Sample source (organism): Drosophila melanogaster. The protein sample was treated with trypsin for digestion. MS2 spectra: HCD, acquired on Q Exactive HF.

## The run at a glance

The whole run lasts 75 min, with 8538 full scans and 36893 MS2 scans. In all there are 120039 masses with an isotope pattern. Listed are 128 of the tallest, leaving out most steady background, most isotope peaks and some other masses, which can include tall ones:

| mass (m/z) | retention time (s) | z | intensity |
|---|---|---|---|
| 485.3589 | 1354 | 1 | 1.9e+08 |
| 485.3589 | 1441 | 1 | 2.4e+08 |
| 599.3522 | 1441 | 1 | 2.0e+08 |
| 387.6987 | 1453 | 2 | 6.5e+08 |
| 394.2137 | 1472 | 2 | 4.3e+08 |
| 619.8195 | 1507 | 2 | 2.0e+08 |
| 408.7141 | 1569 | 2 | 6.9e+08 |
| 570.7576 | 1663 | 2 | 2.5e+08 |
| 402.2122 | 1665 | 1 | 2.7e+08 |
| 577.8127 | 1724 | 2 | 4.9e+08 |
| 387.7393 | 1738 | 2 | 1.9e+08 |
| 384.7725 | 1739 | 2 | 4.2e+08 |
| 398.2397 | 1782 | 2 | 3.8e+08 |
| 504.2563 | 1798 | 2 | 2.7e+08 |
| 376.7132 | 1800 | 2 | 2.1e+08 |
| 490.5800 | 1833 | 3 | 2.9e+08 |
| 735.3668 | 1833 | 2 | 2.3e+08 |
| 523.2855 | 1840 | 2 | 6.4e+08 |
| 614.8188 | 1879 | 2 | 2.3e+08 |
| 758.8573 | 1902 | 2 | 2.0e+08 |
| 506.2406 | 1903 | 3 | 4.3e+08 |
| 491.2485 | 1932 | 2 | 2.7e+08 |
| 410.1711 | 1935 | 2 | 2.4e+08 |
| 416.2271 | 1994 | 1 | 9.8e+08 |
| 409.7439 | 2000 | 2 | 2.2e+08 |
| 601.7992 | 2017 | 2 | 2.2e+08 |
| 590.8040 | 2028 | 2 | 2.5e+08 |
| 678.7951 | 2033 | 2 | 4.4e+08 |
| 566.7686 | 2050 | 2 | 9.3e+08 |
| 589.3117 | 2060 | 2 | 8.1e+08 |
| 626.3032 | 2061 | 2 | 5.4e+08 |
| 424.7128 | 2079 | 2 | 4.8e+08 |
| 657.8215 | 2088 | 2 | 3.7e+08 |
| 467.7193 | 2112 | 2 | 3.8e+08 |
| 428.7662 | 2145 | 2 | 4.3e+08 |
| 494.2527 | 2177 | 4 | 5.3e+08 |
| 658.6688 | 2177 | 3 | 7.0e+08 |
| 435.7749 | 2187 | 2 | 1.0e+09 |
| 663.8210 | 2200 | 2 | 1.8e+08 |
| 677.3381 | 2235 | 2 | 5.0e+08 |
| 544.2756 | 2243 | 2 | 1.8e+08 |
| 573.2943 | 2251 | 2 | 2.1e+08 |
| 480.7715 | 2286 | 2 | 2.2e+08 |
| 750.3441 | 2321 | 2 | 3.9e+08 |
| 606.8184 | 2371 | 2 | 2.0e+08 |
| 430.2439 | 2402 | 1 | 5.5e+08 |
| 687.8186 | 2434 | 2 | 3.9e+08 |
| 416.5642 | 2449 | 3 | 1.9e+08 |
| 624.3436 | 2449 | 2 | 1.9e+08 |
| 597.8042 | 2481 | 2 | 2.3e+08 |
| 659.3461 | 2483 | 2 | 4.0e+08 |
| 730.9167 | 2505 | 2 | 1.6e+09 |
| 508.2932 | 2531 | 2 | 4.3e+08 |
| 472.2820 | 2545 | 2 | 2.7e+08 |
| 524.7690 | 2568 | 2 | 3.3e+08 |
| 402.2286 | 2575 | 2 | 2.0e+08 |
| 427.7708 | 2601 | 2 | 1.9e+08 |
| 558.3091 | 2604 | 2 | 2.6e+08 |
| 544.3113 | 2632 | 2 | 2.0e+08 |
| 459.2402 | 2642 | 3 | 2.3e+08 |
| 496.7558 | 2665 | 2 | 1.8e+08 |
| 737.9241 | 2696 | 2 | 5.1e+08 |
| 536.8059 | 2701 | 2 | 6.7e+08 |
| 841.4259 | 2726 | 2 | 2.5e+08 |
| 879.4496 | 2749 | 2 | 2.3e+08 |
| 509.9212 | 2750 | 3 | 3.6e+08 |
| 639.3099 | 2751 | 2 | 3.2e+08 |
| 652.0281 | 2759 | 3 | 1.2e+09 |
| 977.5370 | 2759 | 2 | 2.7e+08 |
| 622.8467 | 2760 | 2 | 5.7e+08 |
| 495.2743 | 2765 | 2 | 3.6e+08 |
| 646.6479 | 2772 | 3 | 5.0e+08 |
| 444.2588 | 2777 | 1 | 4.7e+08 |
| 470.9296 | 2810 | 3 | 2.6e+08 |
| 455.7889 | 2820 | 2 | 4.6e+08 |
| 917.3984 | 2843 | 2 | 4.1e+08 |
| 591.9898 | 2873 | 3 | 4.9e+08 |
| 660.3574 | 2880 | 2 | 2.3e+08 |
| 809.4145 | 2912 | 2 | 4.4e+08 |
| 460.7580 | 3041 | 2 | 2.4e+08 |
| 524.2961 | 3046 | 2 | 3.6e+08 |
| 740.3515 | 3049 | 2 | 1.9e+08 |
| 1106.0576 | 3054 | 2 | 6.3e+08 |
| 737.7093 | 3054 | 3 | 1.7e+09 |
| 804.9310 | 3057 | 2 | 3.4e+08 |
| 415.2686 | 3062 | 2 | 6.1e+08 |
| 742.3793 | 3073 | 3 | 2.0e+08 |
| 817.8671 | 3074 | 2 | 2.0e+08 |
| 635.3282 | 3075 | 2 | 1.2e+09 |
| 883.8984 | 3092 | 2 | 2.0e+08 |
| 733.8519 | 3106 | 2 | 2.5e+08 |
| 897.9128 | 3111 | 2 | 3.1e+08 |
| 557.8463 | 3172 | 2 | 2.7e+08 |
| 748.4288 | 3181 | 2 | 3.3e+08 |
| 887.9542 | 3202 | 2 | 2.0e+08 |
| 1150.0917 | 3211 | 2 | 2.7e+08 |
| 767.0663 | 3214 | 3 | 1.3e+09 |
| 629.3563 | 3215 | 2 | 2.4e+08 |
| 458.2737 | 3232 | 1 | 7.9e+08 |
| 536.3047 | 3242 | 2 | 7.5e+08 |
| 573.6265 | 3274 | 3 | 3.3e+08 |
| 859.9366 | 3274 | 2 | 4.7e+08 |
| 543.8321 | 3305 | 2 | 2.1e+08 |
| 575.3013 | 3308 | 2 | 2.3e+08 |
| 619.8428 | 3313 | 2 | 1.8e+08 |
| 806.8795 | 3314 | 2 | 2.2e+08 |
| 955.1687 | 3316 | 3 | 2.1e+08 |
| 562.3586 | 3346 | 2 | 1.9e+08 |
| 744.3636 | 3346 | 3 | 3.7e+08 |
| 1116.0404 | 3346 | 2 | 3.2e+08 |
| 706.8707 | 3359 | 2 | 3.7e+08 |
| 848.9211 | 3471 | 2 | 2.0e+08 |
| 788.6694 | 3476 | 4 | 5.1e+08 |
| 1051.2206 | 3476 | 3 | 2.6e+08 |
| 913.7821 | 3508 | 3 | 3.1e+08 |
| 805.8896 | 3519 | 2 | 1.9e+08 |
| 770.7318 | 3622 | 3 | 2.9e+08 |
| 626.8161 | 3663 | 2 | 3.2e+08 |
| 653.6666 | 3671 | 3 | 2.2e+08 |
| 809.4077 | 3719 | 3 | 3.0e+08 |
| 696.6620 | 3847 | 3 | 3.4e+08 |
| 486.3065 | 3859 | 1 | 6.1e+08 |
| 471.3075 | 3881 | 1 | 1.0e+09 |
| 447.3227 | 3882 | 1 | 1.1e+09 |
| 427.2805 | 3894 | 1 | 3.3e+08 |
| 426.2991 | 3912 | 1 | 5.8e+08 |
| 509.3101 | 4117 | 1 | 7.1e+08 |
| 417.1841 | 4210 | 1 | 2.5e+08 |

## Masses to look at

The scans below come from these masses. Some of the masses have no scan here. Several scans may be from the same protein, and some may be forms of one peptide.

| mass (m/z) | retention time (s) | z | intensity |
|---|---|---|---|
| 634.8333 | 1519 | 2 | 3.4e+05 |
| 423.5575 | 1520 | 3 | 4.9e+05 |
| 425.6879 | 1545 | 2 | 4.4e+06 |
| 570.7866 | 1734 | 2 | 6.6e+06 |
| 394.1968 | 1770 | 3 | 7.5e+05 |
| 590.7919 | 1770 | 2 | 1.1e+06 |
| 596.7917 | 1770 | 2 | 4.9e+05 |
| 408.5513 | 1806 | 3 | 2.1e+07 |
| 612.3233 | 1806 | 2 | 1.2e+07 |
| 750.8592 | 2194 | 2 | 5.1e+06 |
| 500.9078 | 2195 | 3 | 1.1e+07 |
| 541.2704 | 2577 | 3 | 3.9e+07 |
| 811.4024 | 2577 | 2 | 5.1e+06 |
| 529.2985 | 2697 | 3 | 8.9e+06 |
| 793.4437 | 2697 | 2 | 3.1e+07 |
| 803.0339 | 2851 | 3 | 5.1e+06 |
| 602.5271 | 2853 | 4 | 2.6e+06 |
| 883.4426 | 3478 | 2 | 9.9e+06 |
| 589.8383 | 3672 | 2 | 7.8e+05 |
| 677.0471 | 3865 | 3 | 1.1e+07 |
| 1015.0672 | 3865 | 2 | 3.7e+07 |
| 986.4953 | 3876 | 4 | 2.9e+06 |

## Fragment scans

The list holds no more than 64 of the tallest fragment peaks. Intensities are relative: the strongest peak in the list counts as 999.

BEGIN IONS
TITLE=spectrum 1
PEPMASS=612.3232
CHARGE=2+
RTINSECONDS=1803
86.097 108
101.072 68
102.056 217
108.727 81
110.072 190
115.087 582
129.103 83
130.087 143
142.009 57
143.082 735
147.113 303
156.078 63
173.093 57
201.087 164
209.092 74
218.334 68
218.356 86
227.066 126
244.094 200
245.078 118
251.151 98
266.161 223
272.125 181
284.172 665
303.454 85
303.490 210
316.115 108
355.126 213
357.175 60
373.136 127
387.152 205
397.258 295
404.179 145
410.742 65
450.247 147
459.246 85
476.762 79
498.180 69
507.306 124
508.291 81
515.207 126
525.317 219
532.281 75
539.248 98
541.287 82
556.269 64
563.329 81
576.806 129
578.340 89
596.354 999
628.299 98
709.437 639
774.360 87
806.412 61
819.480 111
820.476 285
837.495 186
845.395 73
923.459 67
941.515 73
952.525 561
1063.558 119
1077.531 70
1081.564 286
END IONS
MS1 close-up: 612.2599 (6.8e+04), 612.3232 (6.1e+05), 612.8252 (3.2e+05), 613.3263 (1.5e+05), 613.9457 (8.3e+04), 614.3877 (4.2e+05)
Peptide call: AAEDQLAQIHK
Match confidence: almost certain
Source protein: GH01576p (msk, Q86NK4)
Assignments: imm. L/I = 86.097 | imm. Q = 101.072 | imm. E = 102.056 | imm. H = 110.072 | a2 = 115.087 | y1-H2O = 129.103 | y1-NH3 = 130.087 | b2 = 143.082 | y1 = 147.113 | internal AE-CO = 173.093 | internal AE = 201.087 | internal ED-H2O = 227.066 | internal DQ = 244.094 | internal ED = 245.078 | internal IH = 251.151 | y2-H2O = 266.161 | b3 = 272.125 | y2 = 284.172 | internal AED = 316.115 | internal EDQ-H2O = 355.126 | internal DQL = 357.175 | internal EDQ = 373.136 | b4 = 387.152 | y3 = 397.258 | y7-NH3 2+ = 410.742 | internal AQIH = 450.247 | y8 2+ = 476.762 | b5-NH3 = 498.180 | y4-H2O = 507.306 | y4-NH3 = 508.291 | b5 = 515.207 | y4 = 525.317 | y9-H2O 2+ = 532.281 | y9 2+ = 541.287 | y10 2+ = 576.806 | y5 = 596.354 | b6 = 628.299 | y6 = 709.437 | y7-NH3 = 820.476 | y7 = 837.495 | y8 = 952.525 | y9-H2O = 1063.558 | b10 = 1077.531 | y9 = 1081.564

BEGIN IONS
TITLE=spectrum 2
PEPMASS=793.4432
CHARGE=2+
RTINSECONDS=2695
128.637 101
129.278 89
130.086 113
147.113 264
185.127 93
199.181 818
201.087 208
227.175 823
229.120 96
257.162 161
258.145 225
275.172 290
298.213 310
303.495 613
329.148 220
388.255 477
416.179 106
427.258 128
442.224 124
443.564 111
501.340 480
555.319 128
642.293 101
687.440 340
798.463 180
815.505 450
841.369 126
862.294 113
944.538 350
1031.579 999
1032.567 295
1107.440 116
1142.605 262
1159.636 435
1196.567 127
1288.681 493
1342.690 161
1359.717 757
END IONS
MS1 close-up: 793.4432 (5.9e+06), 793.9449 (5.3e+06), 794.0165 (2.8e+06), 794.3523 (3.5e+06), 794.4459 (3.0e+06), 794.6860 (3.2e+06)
Peptide call: LLAEQSEQSVLLQK
Match confidence: almost certain
Source protein: GH01576p (msk, Q86NK4)
Assignments: y1-NH3 = 130.086 | y1 = 147.113 | internal LA = 185.127 | a2 = 199.181 | internal AE = 201.087 | b2 = 227.175 | y2-H2O = 257.162 | y2-NH3 = 258.145 | y2 = 275.172 | b3 = 298.213 | internal AEQ = 329.148 | y3 = 388.255 | internal AEQS = 416.179 | b4 = 427.258 | y4 = 501.340 | b5 = 555.319 | y6 = 687.440 | y7-NH3 = 798.463 | y7 = 815.505 | y8 = 944.538 | y9 = 1031.579 | y10-NH3 = 1142.605 | y10 = 1159.636 | y11 = 1288.681 | y12-NH3 = 1342.690 | y12 = 1359.717

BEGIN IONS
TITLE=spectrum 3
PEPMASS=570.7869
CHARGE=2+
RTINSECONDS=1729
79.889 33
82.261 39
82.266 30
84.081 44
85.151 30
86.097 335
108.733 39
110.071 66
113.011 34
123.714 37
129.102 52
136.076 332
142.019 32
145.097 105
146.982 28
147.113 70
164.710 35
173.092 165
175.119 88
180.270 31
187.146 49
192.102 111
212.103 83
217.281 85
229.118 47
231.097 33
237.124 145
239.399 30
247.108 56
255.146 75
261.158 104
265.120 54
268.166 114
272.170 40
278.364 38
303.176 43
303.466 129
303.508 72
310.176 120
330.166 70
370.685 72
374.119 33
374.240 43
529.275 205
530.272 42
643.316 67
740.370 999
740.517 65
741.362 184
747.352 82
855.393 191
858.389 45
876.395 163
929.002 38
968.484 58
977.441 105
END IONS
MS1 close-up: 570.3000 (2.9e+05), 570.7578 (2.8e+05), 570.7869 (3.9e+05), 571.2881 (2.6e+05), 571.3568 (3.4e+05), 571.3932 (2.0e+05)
Peptide call: ATIDPNPEQR
Match confidence: almost certain
Source protein: GH01576p (msk, Q86NK4)
Assignments: imm. L/I = 86.097 | a2 = 145.097 | b2 = 173.092 | y1 = 175.119 | internal PN = 212.103 | internal ID = 229.118 | b3-H2O = 268.166 | y2 = 303.176 | internal TID = 330.166 | y6 2+ = 370.685 | y4 = 529.275 | y5 = 643.316 | y6 = 740.370 | y7 = 855.393 | y8 = 968.484
Likely co-fragmented peptide: YTEDEELNK/2 at m/z 570.76, with y1 = 147.113 | y2 = 261.158 | b2 = 265.120 | y3 = 374.240 | y6 = 747.352 | y7 = 876.395 | y8 = 977.441

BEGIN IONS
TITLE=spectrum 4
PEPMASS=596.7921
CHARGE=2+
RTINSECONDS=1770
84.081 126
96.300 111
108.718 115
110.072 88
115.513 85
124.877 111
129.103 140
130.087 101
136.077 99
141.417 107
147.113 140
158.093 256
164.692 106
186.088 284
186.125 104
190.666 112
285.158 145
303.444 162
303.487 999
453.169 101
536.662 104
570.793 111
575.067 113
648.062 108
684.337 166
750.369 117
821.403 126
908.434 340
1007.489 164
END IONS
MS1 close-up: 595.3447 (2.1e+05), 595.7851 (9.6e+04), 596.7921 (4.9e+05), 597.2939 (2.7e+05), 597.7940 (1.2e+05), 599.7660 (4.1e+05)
Peptide call: NAVSHAYTW[Oxidation]K
Match confidence: more likely than not
Source protein: GH01576p (msk, Q86NK4), if the peptide is right
Assignments: imm. K-NH3 = 84.081 | imm. H = 110.072 | y1-H2O = 129.103 | y1-NH3 = 130.087 | imm. Y = 136.077 | y1 = 147.113 | a2 = 158.093 | b2 = 186.088 | b3 = 285.158 | y5 = 684.337 | y6 = 821.403 | y7 = 908.434 | y8 = 1007.489

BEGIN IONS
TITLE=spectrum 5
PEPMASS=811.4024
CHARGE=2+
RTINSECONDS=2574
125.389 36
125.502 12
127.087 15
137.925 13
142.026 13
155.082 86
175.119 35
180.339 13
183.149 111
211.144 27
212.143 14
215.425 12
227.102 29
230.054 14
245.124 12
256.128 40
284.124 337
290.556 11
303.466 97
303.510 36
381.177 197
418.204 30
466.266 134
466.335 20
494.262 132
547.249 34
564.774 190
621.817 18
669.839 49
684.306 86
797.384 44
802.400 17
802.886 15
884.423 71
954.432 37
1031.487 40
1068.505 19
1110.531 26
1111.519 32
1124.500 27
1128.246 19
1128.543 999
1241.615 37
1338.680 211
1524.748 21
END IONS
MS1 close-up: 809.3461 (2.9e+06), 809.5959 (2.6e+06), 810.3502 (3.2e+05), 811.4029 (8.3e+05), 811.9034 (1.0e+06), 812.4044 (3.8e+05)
Peptide call: PGEPIPFSIHEQDR
Match confidence: almost certain
Source protein: GH01576p (msk, Q86NK4)
Assignments: a2 = 127.087 | b2 = 155.082 | y1 = 175.119 | internal PI-CO = 183.149 | internal PI = 211.144 | internal EP = 227.102 | a3 = 256.128 | b3 = 284.124 | b4 = 381.177 | y3 = 418.204 | a5 = 466.266 | b5 = 494.262 | y4 = 547.249 | y9 2+ = 564.774 | y11 2+ = 669.839 | y5 = 684.306 | y6 = 797.384 | prec-H2O 2+ = 802.400 | prec-NH3 2+ = 802.886 | y7 = 884.423 | y8 = 1031.487 | y9-H2O = 1110.531 | y9-NH3 = 1111.519 | y9 = 1128.543 | y10 = 1241.615 | y11 = 1338.680 | y13 = 1524.748

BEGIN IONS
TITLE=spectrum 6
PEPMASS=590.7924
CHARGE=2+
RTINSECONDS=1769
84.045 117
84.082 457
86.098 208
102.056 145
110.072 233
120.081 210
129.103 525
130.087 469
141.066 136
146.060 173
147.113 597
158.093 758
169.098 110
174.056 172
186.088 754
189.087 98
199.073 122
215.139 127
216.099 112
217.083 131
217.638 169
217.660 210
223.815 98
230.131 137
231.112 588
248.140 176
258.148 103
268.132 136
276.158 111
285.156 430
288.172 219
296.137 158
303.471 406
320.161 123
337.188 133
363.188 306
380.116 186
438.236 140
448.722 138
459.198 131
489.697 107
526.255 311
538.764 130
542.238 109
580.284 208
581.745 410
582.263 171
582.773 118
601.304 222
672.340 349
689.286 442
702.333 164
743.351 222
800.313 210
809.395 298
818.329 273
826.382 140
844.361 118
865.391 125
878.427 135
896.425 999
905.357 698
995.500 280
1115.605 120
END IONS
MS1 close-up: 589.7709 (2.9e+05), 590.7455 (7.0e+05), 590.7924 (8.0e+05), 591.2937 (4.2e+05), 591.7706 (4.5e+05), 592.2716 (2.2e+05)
Peptide call: NAVSHAYTW[Trp->Kynurenin]K
Match confidence: highly likely
Source protein: GH01576p (msk, Q86NK4)
Assignments: imm. K-NH3 = 84.082 | imm. H = 110.072 | y1-H2O = 129.103 | y1-NH3 = 130.087 | y1 = 147.113 | a2 = 158.093 | b2 = 186.088 | internal AVS = 258.148 | b3-NH3 = 268.132 | b3 = 285.156 | internal SHA = 296.137 | y2-NH3 = 320.161 | y2 = 337.188 | y3 = 438.236 | y7 2+ = 448.722 | internal SHAY = 459.198 | b6 = 580.284 | y4 = 601.304 | y5 = 672.340 | b7 = 743.351 | y6 = 809.395 | b8-H2O = 826.382 | y7-H2O = 878.427 | y7 = 896.425 | y8 = 995.500

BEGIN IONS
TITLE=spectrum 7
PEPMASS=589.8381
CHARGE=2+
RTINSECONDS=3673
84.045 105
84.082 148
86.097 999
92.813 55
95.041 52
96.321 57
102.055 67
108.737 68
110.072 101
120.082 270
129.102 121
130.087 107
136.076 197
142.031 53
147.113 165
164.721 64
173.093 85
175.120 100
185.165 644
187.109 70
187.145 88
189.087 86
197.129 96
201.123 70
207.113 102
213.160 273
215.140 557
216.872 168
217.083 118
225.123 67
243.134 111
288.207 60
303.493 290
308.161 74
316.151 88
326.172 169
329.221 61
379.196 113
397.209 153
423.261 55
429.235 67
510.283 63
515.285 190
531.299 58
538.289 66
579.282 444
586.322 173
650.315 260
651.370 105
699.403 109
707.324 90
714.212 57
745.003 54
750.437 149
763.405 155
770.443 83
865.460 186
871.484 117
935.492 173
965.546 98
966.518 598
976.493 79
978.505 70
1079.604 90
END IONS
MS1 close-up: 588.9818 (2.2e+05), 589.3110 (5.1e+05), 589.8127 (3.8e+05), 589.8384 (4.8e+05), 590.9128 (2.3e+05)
Peptide call: VLTDVLN[Deamidated]YLK
Match confidence: almost certain
Source protein: GH01576p (msk, Q86NK4)
Assignments: imm. K-NH3 = 84.082 | imm. L/I = 86.097 | y1-H2O = 129.102 | y1-NH3 = 130.087 | imm. Y = 136.076 | y1 = 147.113 | a2 = 185.165 | b2 = 213.160 | internal TDV = 316.151 | y3 = 423.261 | b4 = 429.235 | y9-H2O 2+ = 531.299 | y4 = 538.289 | y5 = 651.370 | y6 = 750.437 | y7 = 865.460 | y8 = 966.518 | y9 = 1079.604

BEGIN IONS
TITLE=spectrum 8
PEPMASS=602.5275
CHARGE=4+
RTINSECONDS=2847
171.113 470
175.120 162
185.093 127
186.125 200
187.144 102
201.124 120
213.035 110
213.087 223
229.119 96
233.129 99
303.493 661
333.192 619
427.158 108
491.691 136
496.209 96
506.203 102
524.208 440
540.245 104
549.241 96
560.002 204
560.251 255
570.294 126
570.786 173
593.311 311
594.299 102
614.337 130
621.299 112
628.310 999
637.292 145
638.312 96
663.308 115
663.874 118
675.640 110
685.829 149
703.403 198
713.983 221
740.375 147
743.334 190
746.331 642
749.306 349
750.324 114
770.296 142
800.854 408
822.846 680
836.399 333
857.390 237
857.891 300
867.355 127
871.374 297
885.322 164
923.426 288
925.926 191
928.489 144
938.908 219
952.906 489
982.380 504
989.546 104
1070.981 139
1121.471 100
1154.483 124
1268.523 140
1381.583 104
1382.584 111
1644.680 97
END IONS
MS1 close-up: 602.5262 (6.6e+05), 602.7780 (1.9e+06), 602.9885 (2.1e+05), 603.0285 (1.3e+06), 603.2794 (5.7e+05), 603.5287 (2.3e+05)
Peptide call: AVPDSSHLDDDERTEFPYWK
Match confidence: almost certain
Source protein: GH01576p (msk, Q86NK4)
Assignments: b2 = 171.113 | y2 = 333.192 | internal DSSH = 427.158 | internal PDSSH = 524.208 | y18 4+ = 560.002 | y18 4+ 13C = 560.251 | y4 = 593.311 | y9 2+ = 628.310 | internal PDSSHL = 637.292 | y16 3+ = 675.640 | y10 2+ = 685.829 | y17 3+ = 713.983 | y5 = 740.375 | y11 2+ = 743.334 | y18 3+ = 746.331 | y12 2+ = 800.854 | y13 2+ = 857.390 | y13 2+ 13C = 857.891 | y14 2+ = 925.926

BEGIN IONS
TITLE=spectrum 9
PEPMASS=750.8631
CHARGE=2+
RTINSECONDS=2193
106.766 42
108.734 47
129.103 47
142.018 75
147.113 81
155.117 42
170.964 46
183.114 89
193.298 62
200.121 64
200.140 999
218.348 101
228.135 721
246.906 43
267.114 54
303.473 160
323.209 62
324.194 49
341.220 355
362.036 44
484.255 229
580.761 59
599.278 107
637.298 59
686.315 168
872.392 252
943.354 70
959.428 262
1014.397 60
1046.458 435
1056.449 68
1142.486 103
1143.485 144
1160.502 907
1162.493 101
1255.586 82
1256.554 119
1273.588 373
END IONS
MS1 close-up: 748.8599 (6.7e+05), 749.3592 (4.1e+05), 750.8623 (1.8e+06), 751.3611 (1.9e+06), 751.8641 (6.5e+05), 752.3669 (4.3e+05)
Peptide call: NLINSSWSDHEAK
Match confidence: highly likely
Source protein: GH01576p (msk, Q86NK4)
Assignments: y1-H2O = 129.103 | y1 = 147.113 | a2 = 200.140 | b2 = 228.135 | b3-H2O = 323.209 | b3-NH3 = 324.194 | b3 = 341.220 | y4 = 484.255 | y10 2+ = 580.761 | y5 = 599.278 | y11 2+ = 637.298 | y6 = 686.315 | y7 = 872.392 | y8 = 959.428 | y9 = 1046.458 | y10-H2O = 1142.486 | y10-NH3 = 1143.485 | y10 = 1160.502 | y11-H2O = 1255.586 | y11-NH3 = 1256.554 | y11 = 1273.588

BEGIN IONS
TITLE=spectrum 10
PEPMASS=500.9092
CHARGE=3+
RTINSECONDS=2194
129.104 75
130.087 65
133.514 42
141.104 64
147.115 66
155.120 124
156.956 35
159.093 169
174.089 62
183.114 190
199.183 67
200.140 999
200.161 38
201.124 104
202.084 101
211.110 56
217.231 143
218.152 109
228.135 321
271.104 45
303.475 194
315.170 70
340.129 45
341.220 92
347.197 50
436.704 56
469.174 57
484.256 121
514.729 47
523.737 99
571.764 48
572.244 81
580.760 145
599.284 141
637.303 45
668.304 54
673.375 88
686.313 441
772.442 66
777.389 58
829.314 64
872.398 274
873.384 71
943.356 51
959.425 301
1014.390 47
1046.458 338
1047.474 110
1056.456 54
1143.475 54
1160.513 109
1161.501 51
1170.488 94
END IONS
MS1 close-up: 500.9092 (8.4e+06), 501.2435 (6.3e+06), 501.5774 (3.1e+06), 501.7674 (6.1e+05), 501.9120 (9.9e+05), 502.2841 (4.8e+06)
The same neutral mass as scan 9, at another charge and at about the same time. Shared peaks include that scan's y5, y6, y7, y8, y9, y10, y10 2+ and y11 2+.
Peptide call: NLINSSWSDHEAK
Match confidence: almost certain
Source protein: GH01576p (msk, Q86NK4)
Assignments: y1-H2O = 129.104 | y1-NH3 = 130.087 | y1 = 147.115 | imm. W = 159.093 | internal NS-CO = 174.089 | a2 = 200.140 | y2-NH3 = 201.124 | internal NS = 202.084 | b2-NH3 = 211.110 | y2 = 218.152 | b2 = 228.135 | internal INS = 315.170 | internal SDH = 340.129 | b3 = 341.220 | y3 = 347.197 | y7 2+ = 436.704 | internal SDHE = 469.174 | y4 = 484.256 | y9-H2O 2+ = 514.729 | y9 2+ = 523.737 | y10-H2O 2+ = 571.764 | y10-NH3 2+ = 572.244 | y10 2+ = 580.760 | y5 = 599.284 | y11 2+ = 637.303 | y6-H2O = 668.304 | y6 = 686.313 | y7 = 872.398 | y8 = 959.425 | y9 = 1046.458 | y10-NH3 = 1143.475 | y10 = 1160.513

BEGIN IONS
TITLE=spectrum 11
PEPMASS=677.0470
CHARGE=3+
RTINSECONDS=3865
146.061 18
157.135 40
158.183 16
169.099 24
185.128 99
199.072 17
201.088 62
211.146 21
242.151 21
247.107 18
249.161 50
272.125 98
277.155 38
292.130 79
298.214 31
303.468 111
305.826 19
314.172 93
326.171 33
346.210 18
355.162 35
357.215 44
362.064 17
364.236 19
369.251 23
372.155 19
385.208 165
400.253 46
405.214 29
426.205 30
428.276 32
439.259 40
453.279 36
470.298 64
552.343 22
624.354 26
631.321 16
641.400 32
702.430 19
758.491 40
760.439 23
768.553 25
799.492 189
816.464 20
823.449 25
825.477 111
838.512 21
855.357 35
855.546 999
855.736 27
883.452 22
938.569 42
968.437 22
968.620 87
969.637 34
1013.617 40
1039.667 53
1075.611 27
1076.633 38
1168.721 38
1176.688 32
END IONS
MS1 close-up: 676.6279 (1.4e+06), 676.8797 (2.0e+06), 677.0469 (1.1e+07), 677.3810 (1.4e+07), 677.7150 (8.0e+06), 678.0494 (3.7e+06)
Peptide call: IYYALTQYTLPLDLITK
Match confidence: highly likely
Source protein: GH01576p (msk, Q86NK4)
Assignments: a2 = 249.161 | b2 = 277.155 | y7 2+ = 400.253 | y6 = 702.430 | y7 = 799.492 | y9 = 1013.617 | y10 = 1176.688

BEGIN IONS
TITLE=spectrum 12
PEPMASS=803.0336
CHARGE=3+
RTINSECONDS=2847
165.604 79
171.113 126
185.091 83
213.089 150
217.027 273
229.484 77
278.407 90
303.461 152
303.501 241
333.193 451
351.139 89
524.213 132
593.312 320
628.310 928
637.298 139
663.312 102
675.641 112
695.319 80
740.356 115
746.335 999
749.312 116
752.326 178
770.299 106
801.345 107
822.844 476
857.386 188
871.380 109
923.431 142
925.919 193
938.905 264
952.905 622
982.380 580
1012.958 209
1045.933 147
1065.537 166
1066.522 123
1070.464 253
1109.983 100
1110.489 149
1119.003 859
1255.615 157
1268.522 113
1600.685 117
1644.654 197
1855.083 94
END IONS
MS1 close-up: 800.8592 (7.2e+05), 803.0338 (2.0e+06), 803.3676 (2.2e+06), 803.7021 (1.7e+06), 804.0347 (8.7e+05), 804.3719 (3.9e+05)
Same neutral mass as scan 8, at another charge and at about the same time. Recurring here: scan 8's b2, y2, y4, y9 2+, y13 2+, y14 2+ and y18 3+.
Peptide call: AVPDSSHLDDDERTEFPYWK
Match confidence: highly likely
Source protein: GH01576p (msk, Q86NK4)
Assignments: b2 = 171.113 | y2 = 333.193 | internal PDSSH = 524.213 | y4 = 593.312 | y9 2+ = 628.310 | internal PDSSHL = 637.298 | y18 3+ = 746.335 | y13 2+ = 857.386 | y14 2+ = 925.919 | y16 2+ = 1012.958 | y17 2+ = 1070.464 | y18-H2O 2+ = 1109.983 | y18-NH3 2+ = 1110.489 | y18 2+ = 1119.003 | y9 = 1255.615 | y12 = 1600.685

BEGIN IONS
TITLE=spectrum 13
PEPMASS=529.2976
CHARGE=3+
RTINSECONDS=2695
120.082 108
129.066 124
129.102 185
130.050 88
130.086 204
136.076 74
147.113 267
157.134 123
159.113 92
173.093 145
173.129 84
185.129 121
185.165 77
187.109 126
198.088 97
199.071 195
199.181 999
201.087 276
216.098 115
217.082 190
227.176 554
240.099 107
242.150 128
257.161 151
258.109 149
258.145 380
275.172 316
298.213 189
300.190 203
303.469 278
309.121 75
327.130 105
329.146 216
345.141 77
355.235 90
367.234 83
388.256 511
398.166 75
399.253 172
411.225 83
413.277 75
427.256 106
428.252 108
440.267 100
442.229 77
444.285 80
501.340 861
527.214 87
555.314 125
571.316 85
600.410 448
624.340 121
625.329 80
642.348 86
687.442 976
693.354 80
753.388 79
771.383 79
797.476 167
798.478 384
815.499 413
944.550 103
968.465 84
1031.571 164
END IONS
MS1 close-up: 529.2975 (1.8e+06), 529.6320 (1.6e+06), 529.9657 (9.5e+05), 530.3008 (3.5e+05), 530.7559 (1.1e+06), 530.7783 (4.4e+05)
The same neutral mass as scan 2, at another charge and at about the same time. Shared peaks include that scan's y1, y2, y3, y4, y6, y7, y8 and y9.
Peptide call: LLAEQSEQSVLLQK
Match confidence: almost certain
Source protein: GH01576p (msk, Q86NK4)
Assignments: y1-H2O = 129.102 | y1-NH3 = 130.086 | y1 = 147.113 | internal LA-CO = 157.134 | internal SV-CO = 159.113 | internal AE-CO = 173.093 | internal LA = 185.129 | internal SV = 187.109 | internal QS-H2O = 198.088 | internal SE-H2O = 199.071 | a2 = 199.181 | internal AE = 201.087 | internal QS = 216.098 | internal SE = 217.082 | b2 = 227.176 | internal EQ-H2O = 240.099 | internal LQ = 242.150 | y2-H2O = 257.161 | internal EQ = 258.109 | y2-NH3 = 258.145 | y2 = 275.172 | b3 = 298.213 | internal SVL = 300.190 | internal EQS-H2O = 327.130 | internal AEQ = 329.146 | internal EQS = 345.141 | internal LLQ = 355.235 | y3 = 388.256 | internal SVLL = 413.277 | b4 = 427.256 | internal QSVL = 428.252 | internal LAEQ = 442.229 | y4 = 501.340 | b5 = 555.314 | y10-H2O 2+ = 571.316 | y5 = 600.410 | b6-H2O = 624.340 | b6 = 642.348 | y6 = 687.442 | b7 = 771.383 | y7-NH3 = 798.478 | y7 = 815.499 | y8 = 944.550 | b9-H2O = 968.465 | y9 = 1031.571

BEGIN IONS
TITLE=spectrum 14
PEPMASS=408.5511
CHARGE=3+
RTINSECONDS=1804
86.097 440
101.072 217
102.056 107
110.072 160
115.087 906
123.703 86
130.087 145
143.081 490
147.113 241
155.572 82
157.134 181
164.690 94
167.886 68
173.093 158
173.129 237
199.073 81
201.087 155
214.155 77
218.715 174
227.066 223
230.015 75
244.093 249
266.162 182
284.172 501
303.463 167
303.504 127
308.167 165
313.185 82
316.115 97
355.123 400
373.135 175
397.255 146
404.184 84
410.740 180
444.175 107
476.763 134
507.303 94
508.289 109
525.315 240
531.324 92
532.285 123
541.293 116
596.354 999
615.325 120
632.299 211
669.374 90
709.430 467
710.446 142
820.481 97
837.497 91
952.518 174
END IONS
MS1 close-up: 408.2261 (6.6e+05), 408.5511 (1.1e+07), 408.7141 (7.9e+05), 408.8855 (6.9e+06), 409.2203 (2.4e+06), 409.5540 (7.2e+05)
Same neutral mass as scan 1, in a different charge state and at about the same time. The peaks in common include scan 1's y3, y4, y5, y6, y7, y8, y8 2+ and y9 2+.
Peptide call: AAEDQLAQIHK
Match confidence: almost certain
Source protein: GH01576p (msk, Q86NK4)
Assignments: imm. L/I = 86.097 | imm. Q = 101.072 | imm. E = 102.056 | imm. H = 110.072 | a2 = 115.087 | y1-NH3 = 130.087 | b2 = 143.081 | y1 = 147.113 | internal AE-CO = 173.093 | internal AE = 201.087 | internal DQ = 244.093 | y2-H2O = 266.162 | y2 = 284.172 | internal AED = 316.115 | internal EDQ-H2O = 355.123 | internal EDQ = 373.135 | y3 = 397.255 | y7-NH3 2+ = 410.740 | internal AEDQ = 444.175 | y8 2+ = 476.763 | y4-H2O = 507.303 | y4-NH3 = 508.289 | y4 = 525.315 | y9-H2O 2+ = 532.285 | y9 2+ = 541.293 | y5 = 596.354 | y6 = 709.430 | y7-NH3 = 820.481 | y7 = 837.497 | y8 = 952.518

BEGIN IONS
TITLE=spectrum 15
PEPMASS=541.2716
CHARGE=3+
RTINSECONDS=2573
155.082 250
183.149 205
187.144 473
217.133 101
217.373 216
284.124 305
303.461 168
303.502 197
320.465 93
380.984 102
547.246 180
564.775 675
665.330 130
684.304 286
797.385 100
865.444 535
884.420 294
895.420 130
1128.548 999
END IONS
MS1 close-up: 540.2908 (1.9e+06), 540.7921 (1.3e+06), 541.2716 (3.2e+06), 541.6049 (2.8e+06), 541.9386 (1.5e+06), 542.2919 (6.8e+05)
Same neutral mass as scan 5, in a different charge state and at about the same time. Recurring here: scan 5's b2, b3, y4, y5, y6, y7, y9 and y9 2+.
Peptide call: PGEPIPFSIHEQDR
Match confidence: almost certain
Source protein: GH01576p (msk, Q86NK4)
Assignments: b2 = 155.082 | b3 = 284.124 | y4 = 547.246 | y9 2+ = 564.775 | y5 = 684.304 | y6 = 797.385 | y7 = 884.420 | y9 = 1128.548

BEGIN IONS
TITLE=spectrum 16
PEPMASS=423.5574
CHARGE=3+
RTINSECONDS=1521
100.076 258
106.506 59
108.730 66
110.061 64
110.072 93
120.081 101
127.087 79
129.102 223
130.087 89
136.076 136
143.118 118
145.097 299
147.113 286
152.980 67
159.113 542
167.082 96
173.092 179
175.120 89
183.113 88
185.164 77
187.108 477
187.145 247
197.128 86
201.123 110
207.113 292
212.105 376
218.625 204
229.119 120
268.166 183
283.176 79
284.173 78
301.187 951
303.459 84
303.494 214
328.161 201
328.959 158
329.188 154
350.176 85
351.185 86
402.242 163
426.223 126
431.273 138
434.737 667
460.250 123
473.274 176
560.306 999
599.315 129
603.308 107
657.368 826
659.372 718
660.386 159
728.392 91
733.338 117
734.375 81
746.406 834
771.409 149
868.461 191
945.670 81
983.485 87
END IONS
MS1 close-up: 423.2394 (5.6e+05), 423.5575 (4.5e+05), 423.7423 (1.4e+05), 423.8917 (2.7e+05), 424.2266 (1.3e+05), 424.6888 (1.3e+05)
Compared with scan 3, this peptide measures about 128.09 Da heavier. Recurring here: scan 3's b2. Shifted by that mass, divided by the ion's charge: scan 3's y2 to 431.273 (y3 here), y4 to 657.368 (y5 here), y5 to 771.409 (y6 here), y6 to 868.461 (y7 here), y6 2+ to 434.737 (y7 2+ here).
Peptide call: ATIDPNPEQRK
Match confidence: almost certain
Source protein: GH01576p (msk, Q86NK4)
Assignments: y1-H2O = 129.102 | y1-NH3 = 130.087 | a2 = 145.097 | y1 = 147.113 | b2 = 173.092 | b3-H2O = 268.166 | y5 2+ = 329.188 | y7-NH3 2+ = 426.223 | y3 = 431.273 | y7 2+ = 434.737 | y10 2+ = 599.315 | y5 = 657.368 | y6 = 771.409 | y7 = 868.461 | y8 = 983.485

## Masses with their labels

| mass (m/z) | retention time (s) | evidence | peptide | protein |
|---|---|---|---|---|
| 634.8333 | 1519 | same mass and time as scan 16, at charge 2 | ATIDPNPEQRK | msk |
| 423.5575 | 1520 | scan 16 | ATIDPNPEQRK | msk |
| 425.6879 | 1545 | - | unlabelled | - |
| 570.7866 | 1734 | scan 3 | ATIDPNPEQR | msk |
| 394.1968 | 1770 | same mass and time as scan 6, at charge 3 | NAVSHAYTW[Trp->Kynurenin]K | msk |
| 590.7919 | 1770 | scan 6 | NAVSHAYTW[Trp->Kynurenin]K | msk |
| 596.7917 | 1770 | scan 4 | NAVSHAYTW[Oxidation]K (uncertain) | msk, if the peptide is right |
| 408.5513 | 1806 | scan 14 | AAEDQLAQIHK | msk |
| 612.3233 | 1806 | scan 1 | AAEDQLAQIHK | msk |
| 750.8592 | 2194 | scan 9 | NLINSSWSDHEAK | msk |
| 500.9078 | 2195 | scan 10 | NLINSSWSDHEAK | msk |
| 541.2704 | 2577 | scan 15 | PGEPIPFSIHEQDR | msk |
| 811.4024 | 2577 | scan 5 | PGEPIPFSIHEQDR | msk |
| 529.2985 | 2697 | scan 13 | LLAEQSEQSVLLQK | msk |
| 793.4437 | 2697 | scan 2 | LLAEQSEQSVLLQK | msk |
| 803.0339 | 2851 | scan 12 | AVPDSSHLDDDERTEFPYWK | msk |
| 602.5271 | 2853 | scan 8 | AVPDSSHLDDDERTEFPYWK | msk |
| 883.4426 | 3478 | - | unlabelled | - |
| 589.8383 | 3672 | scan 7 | VLTDVLN[Deamidated]YLK | msk |
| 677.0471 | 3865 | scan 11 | IYYALTQYTLPLDLITK | msk |
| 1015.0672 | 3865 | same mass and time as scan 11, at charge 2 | IYYALTQYTLPLDLITK | msk |
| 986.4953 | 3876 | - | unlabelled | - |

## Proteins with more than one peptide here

- Scans 1, 2, 3, 5, 6, 7, 8, 9, 10, 11, 12, 13, 14, 15 and 16: 10 peptides of GH01576p (msk, Q86NK4). These scans cover residues 12-33, 64-90, 190-203, 208-224, 241-260 and 323-342 of its 1049 residues. Scan 4 may belong here too.